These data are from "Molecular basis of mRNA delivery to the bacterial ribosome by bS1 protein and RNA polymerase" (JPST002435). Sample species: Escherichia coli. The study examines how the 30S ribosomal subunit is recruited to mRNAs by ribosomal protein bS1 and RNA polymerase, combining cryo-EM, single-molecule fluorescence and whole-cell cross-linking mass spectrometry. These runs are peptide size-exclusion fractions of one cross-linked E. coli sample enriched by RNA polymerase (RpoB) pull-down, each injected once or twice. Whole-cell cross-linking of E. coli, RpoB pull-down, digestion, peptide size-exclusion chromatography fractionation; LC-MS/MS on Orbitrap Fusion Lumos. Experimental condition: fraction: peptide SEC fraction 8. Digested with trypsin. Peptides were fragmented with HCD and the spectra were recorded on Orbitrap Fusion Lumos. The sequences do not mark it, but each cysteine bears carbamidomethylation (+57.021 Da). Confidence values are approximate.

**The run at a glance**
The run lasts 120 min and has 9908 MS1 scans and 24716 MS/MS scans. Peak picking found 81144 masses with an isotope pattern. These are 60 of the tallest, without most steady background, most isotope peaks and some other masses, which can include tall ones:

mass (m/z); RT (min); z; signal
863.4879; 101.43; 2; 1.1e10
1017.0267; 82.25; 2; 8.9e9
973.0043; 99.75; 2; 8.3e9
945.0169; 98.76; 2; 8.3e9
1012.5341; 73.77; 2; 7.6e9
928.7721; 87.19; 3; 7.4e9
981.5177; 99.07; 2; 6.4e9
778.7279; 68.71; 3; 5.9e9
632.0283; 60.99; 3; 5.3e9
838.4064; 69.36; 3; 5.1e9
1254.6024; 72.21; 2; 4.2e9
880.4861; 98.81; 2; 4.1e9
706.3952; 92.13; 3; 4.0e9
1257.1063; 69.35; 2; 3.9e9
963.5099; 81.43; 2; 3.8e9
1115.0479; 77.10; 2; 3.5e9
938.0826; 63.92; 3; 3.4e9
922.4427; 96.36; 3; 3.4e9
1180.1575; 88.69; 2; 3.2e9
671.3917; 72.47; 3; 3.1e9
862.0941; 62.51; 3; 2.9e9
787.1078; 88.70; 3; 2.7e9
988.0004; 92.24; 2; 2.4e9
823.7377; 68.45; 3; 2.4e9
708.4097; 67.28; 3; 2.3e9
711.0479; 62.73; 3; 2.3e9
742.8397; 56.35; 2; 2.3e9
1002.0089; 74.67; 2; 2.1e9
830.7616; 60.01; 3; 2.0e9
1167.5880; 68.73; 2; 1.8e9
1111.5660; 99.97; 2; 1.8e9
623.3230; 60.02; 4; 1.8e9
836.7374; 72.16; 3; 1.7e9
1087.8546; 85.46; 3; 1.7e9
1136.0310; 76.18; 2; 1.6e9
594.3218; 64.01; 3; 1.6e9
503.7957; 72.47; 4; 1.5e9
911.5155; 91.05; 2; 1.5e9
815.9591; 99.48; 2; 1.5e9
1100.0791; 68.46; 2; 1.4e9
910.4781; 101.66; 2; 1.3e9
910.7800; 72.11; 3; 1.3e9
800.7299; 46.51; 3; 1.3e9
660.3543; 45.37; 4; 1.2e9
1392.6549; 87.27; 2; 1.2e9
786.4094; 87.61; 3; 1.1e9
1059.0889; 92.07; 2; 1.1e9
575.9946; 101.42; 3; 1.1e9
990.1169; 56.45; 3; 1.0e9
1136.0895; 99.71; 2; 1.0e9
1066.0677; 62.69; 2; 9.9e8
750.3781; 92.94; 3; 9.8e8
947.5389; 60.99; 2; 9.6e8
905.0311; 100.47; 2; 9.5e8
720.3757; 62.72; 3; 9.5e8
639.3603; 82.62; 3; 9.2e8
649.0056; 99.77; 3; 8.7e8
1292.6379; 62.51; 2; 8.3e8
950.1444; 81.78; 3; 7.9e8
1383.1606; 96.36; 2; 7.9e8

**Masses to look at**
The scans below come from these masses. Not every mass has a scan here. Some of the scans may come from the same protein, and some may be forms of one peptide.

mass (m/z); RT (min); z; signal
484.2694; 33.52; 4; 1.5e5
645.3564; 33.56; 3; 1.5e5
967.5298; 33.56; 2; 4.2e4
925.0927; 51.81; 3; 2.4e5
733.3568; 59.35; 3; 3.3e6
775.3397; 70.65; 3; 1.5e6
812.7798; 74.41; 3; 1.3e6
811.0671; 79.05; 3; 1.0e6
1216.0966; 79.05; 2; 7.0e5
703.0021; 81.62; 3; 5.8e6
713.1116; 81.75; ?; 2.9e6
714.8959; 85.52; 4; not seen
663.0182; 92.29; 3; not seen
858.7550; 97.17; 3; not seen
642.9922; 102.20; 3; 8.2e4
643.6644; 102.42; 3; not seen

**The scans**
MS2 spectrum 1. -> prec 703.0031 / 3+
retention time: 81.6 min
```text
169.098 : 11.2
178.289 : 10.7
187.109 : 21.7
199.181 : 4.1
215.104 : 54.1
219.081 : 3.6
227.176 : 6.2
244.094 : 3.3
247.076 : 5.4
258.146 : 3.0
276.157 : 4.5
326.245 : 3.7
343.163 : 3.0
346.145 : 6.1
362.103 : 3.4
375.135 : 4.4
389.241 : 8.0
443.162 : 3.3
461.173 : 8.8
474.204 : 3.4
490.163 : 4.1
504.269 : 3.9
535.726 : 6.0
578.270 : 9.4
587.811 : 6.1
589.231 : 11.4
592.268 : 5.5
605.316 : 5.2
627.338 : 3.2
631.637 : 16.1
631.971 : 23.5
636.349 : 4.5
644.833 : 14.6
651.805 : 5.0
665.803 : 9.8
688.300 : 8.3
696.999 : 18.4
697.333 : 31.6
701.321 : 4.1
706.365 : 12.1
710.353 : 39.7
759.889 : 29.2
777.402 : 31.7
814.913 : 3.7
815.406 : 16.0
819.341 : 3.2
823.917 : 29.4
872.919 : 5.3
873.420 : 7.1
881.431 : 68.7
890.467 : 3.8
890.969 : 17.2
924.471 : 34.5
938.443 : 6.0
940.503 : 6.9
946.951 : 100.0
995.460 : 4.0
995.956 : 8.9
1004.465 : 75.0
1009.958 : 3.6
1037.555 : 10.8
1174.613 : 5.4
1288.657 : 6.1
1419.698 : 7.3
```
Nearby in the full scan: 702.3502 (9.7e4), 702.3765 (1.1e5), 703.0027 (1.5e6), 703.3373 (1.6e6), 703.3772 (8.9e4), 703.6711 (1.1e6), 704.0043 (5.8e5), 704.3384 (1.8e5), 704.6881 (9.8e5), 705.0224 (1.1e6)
First choice: VDMDQVMNHLFATTDLEK (very strong)
Annotated peaks:
276.157 y2
389.241 y3
504.269 y4
605.316 y5
706.365 y6
777.402 y7
924.471 y8
1037.555 y9
1174.613 y10
587.811 y10^2
1288.657 y11
644.833 y11^2
1419.698 y12
710.353 y12^2
759.889 y13^2
823.917 y14^2
881.431 y15^2
946.951 y16^2
631.637 y16^3
1004.465 y17^2
215.104 b2
346.145 b3
461.173 b4
589.231 b5
688.300 b6
819.341 b7
535.726 b9^2
592.268 b10^2
665.803 b11^2
701.321 b12^2
258.146 y2-H2O
814.913 y14-H2O^2
815.406 y14-NH3^2
872.919 y15-NH3^2
938.443 y16-NH3^2
995.460 y17-H2O^2
995.956 y17-NH3^2
443.162 b4-H2O
187.109 a2
696.999 precursor-H2O^3
697.333 precursor-NH3^3
219.081 int(DM-CO)
244.094 int(DQ)
247.076 int(DM)
343.163 int(DQV)
362.103 int(DMD)
375.135 int(MDQ)
474.204 int(MDQV)
490.163 int(DMDQ)
631.971 y16^3+i
873.420 y15-NH3^2+i

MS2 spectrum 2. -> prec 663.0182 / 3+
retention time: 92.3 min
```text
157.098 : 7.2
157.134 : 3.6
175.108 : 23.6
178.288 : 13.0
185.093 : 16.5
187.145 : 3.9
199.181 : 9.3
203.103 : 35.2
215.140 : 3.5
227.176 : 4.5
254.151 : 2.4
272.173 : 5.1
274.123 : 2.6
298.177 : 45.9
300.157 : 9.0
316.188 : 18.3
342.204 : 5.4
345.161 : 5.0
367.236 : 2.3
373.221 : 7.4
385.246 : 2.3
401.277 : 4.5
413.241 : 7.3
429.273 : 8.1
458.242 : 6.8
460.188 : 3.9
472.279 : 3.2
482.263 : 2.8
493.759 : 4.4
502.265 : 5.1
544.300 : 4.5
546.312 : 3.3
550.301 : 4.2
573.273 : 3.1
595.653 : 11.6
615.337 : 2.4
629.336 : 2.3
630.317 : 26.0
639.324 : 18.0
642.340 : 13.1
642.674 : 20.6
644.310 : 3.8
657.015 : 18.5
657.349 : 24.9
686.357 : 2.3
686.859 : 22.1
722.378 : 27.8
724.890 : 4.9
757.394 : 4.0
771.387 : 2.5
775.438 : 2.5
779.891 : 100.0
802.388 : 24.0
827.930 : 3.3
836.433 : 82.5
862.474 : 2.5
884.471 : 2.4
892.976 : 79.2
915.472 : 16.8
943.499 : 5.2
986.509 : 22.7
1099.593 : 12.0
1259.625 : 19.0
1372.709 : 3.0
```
First choice: TTLLDAICLALYHETPR (very strong)
Annotated peaks:
272.173 y2
373.221 y3
502.265 y4
639.324 y5
802.388 y6
915.472 y7
458.242 y7^2
986.509 y8
493.759 y8^2
1099.593 y9
550.301 y9^2
1259.625 y10
630.317 y10^2
1372.709 y11
686.859 y11^2
722.378 y12^2
779.891 y13^2
836.433 y14^2
892.976 y15^2
595.653 y15^3
943.499 y16^2
629.336 y16^3
203.103 b2
316.188 b3
429.273 b4
544.300 b5
615.337 b6
185.093 b2-H2O
298.177 b3-H2O
175.108 a2
401.277 a4
657.015 precursor-H2O^3
657.349 precursor-NH3^3
187.145 int(TL-CO)
199.181 int(LL-CO)
215.140 int(TL)
227.176 int(LL)
274.123 int(IC)
300.157 int(LDA)
342.204 int(LLD)
345.161 int(AIC)
413.241 int(LLDA)
460.188 int(DAIC)

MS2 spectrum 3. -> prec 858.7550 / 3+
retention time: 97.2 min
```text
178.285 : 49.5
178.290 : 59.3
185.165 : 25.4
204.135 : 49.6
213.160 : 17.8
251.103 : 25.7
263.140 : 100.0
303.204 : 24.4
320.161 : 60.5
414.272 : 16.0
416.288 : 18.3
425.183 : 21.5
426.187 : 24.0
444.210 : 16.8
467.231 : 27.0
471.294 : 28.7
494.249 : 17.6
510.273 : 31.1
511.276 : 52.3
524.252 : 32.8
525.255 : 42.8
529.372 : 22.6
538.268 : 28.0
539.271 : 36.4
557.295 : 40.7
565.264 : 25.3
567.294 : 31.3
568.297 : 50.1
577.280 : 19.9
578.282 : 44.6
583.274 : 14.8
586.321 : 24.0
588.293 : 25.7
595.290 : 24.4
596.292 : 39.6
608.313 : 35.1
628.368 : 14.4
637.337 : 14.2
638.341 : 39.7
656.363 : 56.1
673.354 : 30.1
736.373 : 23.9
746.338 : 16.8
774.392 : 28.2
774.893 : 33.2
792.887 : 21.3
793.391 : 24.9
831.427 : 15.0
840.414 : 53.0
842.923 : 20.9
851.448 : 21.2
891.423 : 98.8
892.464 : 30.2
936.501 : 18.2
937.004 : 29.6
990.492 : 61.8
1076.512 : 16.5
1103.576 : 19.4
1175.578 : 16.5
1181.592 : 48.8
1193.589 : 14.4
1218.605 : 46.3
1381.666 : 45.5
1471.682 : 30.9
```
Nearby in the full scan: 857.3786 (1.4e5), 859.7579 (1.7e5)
First choice: LAM[+15.9949]YIQGVDSVYDLVW[+31.9898]SDGPLGK (strong)
Annotated peaks:
204.135 y2
414.272 y4
471.294 y5
586.321 y6
673.354 y7
891.423 y8
990.492 y9
1103.576 y10
1218.605 y11
1381.666 y12
608.313 b5
736.373 b6
793.391 b7
892.464 b8
1193.589 b11
1471.682 b13
1076.512 b10-H2O
1175.578 b11-H2O

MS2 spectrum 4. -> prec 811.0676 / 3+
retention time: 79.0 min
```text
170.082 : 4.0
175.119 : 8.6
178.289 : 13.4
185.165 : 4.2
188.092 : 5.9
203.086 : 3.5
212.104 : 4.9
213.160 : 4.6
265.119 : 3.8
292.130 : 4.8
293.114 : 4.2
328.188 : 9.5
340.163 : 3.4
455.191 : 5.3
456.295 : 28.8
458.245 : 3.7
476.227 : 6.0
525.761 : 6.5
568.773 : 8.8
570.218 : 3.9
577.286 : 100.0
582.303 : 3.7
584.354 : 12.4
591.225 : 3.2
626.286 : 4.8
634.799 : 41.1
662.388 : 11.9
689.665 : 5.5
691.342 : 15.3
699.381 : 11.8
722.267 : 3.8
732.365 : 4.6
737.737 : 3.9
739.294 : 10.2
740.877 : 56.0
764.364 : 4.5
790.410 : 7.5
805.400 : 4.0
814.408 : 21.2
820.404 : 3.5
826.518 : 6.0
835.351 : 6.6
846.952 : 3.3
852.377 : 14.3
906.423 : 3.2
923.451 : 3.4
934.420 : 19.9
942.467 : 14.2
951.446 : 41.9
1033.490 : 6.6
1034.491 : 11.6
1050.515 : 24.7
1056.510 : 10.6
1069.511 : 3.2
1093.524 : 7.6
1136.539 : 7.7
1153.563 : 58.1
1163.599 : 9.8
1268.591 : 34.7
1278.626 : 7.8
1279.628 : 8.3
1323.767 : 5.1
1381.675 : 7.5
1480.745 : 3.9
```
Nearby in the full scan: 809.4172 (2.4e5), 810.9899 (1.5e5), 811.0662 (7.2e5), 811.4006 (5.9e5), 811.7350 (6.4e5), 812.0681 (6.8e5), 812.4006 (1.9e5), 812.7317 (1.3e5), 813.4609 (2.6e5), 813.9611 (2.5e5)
First choice: AMYQNMLVVIDPNQDDQPALR (very strong)
Annotated peaks:
175.119 y1
456.295 y4
584.354 y5
699.381 y6
814.408 y7
942.467 y8
1056.510 y9
1153.563 y10
577.286 y10^2
1268.591 y11
634.799 y11^2
1381.675 y12
691.342 y12^2
1480.745 y13
740.877 y13^2
790.410 y14^2
846.952 y15^2
203.086 b2
739.294 b6
852.377 b7
951.446 b8
1050.515 b9
1163.599 b10
1278.626 b11
1136.539 y10-NH3
568.773 y10-NH3^2
626.286 y11-NH3^2
732.365 y13-NH3^2
591.225 b5-NH3
722.267 b6-NH3
835.351 b7-NH3
934.420 b8-NH3
1033.490 b9-NH3
923.451 a8
185.165 int(LV-CO)
212.104 int(PN)
213.160 int(LV)
292.130 int(YQ)
328.188 int(VID)
340.163 int(PNQ)
455.191 int(DPNQ)
458.245 int(NMLV)
570.218 int(PNQDD)
1279.628 b11+i

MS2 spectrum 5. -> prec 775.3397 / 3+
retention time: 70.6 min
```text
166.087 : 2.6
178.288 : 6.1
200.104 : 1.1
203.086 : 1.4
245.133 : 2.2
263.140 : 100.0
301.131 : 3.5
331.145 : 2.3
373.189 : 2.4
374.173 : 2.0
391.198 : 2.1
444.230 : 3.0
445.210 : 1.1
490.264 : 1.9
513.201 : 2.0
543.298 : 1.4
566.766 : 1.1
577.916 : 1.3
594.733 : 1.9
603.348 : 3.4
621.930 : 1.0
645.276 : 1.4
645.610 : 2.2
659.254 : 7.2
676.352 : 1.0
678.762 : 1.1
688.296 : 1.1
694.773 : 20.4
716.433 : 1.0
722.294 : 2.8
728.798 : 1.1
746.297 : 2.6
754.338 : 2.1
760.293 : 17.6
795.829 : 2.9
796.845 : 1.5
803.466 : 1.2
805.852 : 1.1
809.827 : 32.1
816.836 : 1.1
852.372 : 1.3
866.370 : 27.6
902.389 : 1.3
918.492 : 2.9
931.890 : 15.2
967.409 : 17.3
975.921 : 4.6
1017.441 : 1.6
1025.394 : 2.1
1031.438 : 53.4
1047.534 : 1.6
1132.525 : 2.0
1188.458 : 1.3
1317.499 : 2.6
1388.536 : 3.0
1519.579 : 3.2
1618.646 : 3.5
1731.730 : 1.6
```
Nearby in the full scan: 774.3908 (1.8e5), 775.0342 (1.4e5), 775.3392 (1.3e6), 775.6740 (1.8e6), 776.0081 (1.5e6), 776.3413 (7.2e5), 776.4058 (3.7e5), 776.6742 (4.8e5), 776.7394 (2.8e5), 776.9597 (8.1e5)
First choice: YHPHGDSACYEAMVLMAQPF (very strong)
Annotated peaks:
166.087 y1
263.140 y2
391.198 y3
301.131 b2
1025.394 b9
513.201 b9^2
1188.458 b10
594.733 b10^2
1317.499 b11
659.254 b11^2
1388.536 b12
694.773 b12^2
1519.579 b13
760.293 b13^2
1618.646 b14
809.827 b14^2
1731.730 b15
866.370 b15^2
931.890 b16^2
967.409 b17^2
1031.438 b18^2
373.189 y3-H2O
374.173 y3-NH3
445.210 y4-NH3
200.104 int(AQ)
203.086 int(AM)
245.133 int(LM)
331.145 int(MAQ)
444.230 int(LMAQ)

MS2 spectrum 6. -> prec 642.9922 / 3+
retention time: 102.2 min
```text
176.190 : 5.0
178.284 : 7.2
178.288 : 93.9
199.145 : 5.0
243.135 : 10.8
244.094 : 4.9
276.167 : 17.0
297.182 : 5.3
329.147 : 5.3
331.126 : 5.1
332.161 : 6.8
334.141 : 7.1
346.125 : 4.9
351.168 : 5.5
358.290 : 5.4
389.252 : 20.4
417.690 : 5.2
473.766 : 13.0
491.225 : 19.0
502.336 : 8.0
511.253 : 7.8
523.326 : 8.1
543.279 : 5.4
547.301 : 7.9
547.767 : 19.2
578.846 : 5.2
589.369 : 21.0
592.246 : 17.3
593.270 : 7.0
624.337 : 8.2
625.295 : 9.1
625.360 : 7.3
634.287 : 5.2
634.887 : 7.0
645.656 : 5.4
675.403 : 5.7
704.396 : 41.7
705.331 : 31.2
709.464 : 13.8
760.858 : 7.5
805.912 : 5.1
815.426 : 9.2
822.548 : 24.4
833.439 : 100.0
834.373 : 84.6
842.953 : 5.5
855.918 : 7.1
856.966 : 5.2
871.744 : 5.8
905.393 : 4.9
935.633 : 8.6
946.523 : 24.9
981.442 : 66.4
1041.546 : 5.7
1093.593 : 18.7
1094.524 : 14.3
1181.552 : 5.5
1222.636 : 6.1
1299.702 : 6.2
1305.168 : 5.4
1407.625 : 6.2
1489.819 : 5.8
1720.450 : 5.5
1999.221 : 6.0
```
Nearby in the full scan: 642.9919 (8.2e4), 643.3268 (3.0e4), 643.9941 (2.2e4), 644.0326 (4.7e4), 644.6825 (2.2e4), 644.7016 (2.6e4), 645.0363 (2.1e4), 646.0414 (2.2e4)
First choice: M[+15.9949]FD[-18.0106]SLIEFIEDSLITR (weak); or M[+15.9949]FDS[-18.0106]LIEFIEDSLITR (weak)
Annotated peaks, assuming the first:
276.167 y2
389.252 y3
502.336 y4
589.369 y5
704.396 y6
833.439 y7
946.523 y8
473.766 y8^2
1093.593 y9
547.301 y9^2
1222.636 y10
592.246 b5
705.331 b6
834.373 b7
981.442 b8
1094.524 b9
815.426 y7-H2O
1407.625 b12-H2O
243.135 int(IE)

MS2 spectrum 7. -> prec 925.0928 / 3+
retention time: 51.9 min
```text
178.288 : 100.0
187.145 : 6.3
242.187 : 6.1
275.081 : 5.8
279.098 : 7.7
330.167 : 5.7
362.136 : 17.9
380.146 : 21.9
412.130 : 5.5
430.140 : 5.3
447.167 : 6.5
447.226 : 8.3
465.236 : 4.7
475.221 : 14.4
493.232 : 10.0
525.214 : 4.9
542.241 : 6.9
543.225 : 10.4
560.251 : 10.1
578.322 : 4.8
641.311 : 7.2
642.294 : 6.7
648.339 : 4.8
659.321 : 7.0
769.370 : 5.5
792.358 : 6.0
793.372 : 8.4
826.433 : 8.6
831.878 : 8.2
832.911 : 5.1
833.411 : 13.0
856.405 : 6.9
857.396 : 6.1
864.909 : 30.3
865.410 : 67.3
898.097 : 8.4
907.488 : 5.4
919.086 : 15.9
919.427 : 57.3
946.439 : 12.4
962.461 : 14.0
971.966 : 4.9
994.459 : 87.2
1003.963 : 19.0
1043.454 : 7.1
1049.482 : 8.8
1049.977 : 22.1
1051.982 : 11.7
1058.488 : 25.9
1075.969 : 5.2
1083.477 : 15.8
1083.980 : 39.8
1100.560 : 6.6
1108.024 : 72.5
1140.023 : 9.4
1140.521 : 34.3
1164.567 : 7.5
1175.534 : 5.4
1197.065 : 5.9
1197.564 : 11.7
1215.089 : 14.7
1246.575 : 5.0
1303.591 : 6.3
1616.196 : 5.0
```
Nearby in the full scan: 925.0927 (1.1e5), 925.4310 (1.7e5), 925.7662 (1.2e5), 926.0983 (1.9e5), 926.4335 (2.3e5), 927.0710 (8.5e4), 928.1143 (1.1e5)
First choice: [-17.0265]-QGCTIVQPLDM[+15.9949]EVGAGTSHPM[+15.9949]TCLR (strong)
Annotated peaks:
793.372 y6
1175.534 y10
1246.575 y11
1303.591 y12
430.140 b4
543.225 b5
642.294 b6
412.130 b4-H2O
525.214 b5-H2O
919.086 precursor-H2O^3

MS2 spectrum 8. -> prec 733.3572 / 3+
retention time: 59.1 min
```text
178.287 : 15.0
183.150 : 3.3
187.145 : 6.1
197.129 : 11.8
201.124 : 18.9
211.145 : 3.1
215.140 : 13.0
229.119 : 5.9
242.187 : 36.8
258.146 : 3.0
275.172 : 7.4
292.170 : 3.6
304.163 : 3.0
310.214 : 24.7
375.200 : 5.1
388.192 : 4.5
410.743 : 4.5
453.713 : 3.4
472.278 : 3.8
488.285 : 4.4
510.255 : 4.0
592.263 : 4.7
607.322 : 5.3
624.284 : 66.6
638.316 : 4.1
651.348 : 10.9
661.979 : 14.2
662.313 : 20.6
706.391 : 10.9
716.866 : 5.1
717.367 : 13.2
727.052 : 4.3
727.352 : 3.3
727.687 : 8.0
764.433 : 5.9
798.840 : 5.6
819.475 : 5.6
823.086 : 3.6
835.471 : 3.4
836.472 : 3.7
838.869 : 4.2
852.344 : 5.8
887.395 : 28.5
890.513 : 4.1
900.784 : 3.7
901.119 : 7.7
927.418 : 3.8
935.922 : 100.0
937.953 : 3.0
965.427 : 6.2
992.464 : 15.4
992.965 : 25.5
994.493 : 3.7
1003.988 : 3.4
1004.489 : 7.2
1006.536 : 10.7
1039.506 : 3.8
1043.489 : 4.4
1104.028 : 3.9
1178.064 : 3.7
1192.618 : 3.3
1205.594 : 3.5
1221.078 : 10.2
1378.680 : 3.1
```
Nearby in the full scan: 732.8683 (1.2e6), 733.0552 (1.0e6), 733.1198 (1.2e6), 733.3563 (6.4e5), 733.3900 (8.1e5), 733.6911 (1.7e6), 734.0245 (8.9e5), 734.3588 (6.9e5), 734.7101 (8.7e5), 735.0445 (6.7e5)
First choice: LTLPPGATVDHMLMESDDQK (strong)
Annotated peaks:
275.172 y2
592.263 y5
852.344 y7
965.427 y8
838.869 y15^2
887.395 y16^2
935.922 y17^2
624.284 y17^3
992.464 y18^2
661.979 y18^3
215.140 b2
258.146 y2-NH3
927.418 y17-NH3^2
197.129 b2-H2O
310.214 b3-H2O
187.145 a2
727.352 precursor-H2O^3
727.687 precursor-NH3^3
662.313 y18^3+i
992.965 y18^2+i

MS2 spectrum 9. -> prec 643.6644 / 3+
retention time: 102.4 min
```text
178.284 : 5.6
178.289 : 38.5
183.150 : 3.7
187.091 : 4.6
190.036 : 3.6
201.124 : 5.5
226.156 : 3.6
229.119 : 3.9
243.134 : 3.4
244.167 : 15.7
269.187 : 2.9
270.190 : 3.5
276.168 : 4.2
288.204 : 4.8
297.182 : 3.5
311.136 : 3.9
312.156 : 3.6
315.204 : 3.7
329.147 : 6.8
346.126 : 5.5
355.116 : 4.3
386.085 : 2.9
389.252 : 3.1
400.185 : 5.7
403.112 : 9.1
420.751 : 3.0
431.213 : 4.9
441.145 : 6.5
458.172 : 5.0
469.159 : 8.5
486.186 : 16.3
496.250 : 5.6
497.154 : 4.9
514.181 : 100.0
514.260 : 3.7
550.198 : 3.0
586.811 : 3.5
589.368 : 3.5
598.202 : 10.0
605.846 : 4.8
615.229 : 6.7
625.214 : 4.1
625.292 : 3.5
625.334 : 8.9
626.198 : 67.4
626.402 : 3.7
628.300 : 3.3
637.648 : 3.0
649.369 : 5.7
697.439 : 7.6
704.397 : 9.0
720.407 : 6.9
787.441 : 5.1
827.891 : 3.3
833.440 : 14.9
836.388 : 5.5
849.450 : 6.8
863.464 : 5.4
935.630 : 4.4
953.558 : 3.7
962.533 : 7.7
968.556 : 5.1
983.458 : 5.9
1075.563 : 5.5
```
First choice: MFDSLIEFIEDSLITR (strong)
Annotated peaks:
276.168 y2
389.252 y3
589.368 y5
704.397 y6
833.440 y7
836.388 b7
983.458 b8

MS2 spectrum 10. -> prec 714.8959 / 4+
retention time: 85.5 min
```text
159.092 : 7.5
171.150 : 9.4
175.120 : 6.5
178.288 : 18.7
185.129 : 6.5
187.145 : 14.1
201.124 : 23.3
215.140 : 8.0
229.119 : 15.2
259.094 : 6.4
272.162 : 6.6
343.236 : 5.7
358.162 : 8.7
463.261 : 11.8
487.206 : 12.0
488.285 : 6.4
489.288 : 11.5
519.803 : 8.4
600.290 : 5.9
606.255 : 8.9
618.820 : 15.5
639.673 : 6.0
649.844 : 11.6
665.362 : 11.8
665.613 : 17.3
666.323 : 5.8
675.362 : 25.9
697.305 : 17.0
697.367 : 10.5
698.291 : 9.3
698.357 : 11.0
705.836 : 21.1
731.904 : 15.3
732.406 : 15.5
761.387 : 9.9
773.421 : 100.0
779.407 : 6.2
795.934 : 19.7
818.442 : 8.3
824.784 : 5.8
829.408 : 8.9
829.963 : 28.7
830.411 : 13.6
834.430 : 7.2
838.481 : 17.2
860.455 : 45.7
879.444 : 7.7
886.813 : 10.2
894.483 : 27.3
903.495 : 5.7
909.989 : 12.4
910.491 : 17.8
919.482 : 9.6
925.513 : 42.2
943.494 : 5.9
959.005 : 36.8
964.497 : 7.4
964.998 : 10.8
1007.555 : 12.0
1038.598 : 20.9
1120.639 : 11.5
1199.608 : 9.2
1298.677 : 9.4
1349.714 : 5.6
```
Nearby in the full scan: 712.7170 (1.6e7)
First choice: VVWHNRPFEAIIQEVISGGHDLVLK (strong)
Annotated peaks:
838.481 y8
925.513 y9
463.261 y9^2
1038.598 y10
519.803 y10^2
824.784 y22^3
886.813 y23^3
665.362 y23^4
618.820 b10^2
1349.714 b11
675.362 b11^2
731.904 b12^2
795.934 b13^2
860.455 b14^2
909.989 b15^2
1120.639 y11-NH3
171.150 a2
159.092 immonium W
665.613 y23^4+i
732.406 b12^2+i
910.491 b15^2+i
Looks chimeric with: DLEEIPDNVIADLDIHPVK, charge 3, m/z 715.71; its peaks: b2 229.119, y3 343.236, b3 358.162, b4 487.206, b5 600.290, y9 1007.555

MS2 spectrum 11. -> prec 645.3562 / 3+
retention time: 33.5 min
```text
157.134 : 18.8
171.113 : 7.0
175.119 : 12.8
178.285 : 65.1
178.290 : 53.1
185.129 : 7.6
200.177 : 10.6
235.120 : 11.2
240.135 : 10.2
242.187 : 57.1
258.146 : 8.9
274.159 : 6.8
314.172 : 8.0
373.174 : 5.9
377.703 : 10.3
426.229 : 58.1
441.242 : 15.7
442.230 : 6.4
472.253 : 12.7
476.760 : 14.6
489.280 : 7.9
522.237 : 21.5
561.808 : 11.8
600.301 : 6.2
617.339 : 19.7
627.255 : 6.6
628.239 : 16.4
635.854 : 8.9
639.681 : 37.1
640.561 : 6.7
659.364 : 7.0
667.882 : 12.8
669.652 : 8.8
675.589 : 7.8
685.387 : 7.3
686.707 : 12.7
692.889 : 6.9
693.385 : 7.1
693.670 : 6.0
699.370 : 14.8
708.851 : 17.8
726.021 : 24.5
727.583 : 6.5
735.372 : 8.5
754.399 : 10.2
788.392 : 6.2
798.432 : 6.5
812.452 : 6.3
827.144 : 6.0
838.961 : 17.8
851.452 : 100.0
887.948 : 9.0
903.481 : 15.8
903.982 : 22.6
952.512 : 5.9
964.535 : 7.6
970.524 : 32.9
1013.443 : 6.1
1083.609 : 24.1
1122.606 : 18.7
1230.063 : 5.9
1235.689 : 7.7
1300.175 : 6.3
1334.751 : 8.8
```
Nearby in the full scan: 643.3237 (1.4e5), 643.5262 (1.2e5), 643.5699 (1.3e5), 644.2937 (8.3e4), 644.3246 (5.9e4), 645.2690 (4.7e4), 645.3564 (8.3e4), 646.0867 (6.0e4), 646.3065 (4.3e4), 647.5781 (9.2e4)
First choice: KEDGAVVISALPHQVSGAR (very strong)
Annotated peaks:
175.119 y1
489.280 y5
617.339 y6
754.399 y7
377.703 y7^2
851.452 y8
426.229 y8^2
964.535 y9
1122.606 y11
561.808 y11^2
1235.689 y12
1334.751 y13
667.882 y13^2
838.961 y17^2
903.481 y18^2
258.146 b2
373.174 b3
600.301 b6
699.370 b7
812.452 b8
970.524 b10
1083.609 b11
659.364 b13^2
472.253 y5-NH3
240.135 b2-H2O
441.242 b9-H2O^2
952.512 b10-H2O
476.760 b10-H2O^2
639.681 precursor-NH3^3
157.134 int(AL-CO)
171.113 int(AV)
185.129 int(AL)
235.120 int(PH)
903.982 y18^2+i

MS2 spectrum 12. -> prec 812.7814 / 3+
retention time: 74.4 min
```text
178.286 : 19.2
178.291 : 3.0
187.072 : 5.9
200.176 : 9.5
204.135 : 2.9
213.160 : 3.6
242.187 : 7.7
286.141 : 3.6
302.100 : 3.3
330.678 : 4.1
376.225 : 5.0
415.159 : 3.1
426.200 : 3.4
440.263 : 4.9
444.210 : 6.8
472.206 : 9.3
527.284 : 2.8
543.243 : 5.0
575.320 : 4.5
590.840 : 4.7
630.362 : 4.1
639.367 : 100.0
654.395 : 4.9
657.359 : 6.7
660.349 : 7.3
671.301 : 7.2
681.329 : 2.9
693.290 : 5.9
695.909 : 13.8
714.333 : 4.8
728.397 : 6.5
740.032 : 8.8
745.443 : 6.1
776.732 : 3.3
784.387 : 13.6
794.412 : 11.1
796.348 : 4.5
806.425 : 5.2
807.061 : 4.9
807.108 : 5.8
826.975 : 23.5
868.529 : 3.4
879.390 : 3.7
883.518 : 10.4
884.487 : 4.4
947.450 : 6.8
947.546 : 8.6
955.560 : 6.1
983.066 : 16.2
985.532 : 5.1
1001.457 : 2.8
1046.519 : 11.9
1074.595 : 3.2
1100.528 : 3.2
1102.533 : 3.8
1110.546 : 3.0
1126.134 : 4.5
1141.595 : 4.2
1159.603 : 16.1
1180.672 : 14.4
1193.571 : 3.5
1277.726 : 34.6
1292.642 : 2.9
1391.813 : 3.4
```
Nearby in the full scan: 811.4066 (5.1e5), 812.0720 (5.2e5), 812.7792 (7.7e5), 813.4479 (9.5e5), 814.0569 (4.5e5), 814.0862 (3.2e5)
First choice: GEDGLAQLYVLPPQSTLTIHVGK (very strong)
Annotated peaks:
204.135 y2
440.263 y4
654.395 y6
868.529 y8
955.560 y9
1180.672 y11
590.840 y11^2
1277.726 y12
639.367 y12^2
695.909 y13^2
745.443 y14^2
826.975 y15^2
883.518 y16^2
947.546 y17^2
983.066 y18^2
187.072 b2
302.100 b3
472.206 b5
543.243 b6
671.301 b7
784.387 b8
947.450 b9
1046.519 b10
1159.603 b11
630.362 y12-H2O^2
1141.595 b11-H2O
444.210 a5
807.108 precursor-NH3^3
213.160 int(VL)
286.141 int(DGL)
376.225 int(LYV)
527.284 int(PQSTL)

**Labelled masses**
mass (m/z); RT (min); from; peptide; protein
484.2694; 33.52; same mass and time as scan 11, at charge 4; KEDGAVVISALPHQVSGAR; parC
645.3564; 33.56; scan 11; KEDGAVVISALPHQVSGAR; parC
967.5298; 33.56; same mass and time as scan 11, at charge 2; KEDGAVVISALPHQVSGAR; parC
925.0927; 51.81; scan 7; [-17.0265]-QGCTIVQPLDM[+15.9949]EVGAGTSHPM[+15.9949]TCLR; glyQ
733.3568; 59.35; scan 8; LTLPPGATVDHMLMESDDQK; parC
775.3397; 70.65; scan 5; YHPHGDSACYEAMVLMAQPF; parC
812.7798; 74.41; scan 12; GEDGLAQLYVLPPQSTLTIHVGK; parC
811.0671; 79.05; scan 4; AMYQNMLVVIDPNQDDQPALR; uspE
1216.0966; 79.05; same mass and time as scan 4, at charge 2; AMYQNMLVVIDPNQDDQPALR; uspE
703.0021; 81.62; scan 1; VDMDQVMNHLFATTDLEK; parC
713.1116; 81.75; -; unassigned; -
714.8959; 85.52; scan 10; VVWHNRPFEAIIQEVISGGHDLVLK; uspE
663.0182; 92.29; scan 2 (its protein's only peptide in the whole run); TTLLDAICLALYHETPR; sbcC (rests on one peptide)
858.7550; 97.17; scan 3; LAM[+15.9949]YIQGVDSVYDLVW[+31.9898]SDGPLGK; glyQ
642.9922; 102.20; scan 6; M[+15.9949]FD[-18.0106]SLIEFIEDSLITR (site uncertain); slmA
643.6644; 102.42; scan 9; MFDSLIEFIEDSLITR; slmA

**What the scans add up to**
- Scans 1, 5, 8, 11 and 12: 5 peptides of DNA topoisomerase 4 subunit A (parC, P0AFI3). These scans cover residues 74-93, 247-265, 306-323, 574-593 and 682-704 of its 752 residues.
- Scans 3 and 7: 2 peptides of Glycine--tRNA ligase alpha subunit (glyQ, P67026). These scans cover residues 23-47 and 170-192 of its 303 residues.
- Scans 4 and 10: 2 peptides of Universal stress protein E (uspE, P0AAC2). These scans cover residues 2-22 and 90-114 of its 316 residues.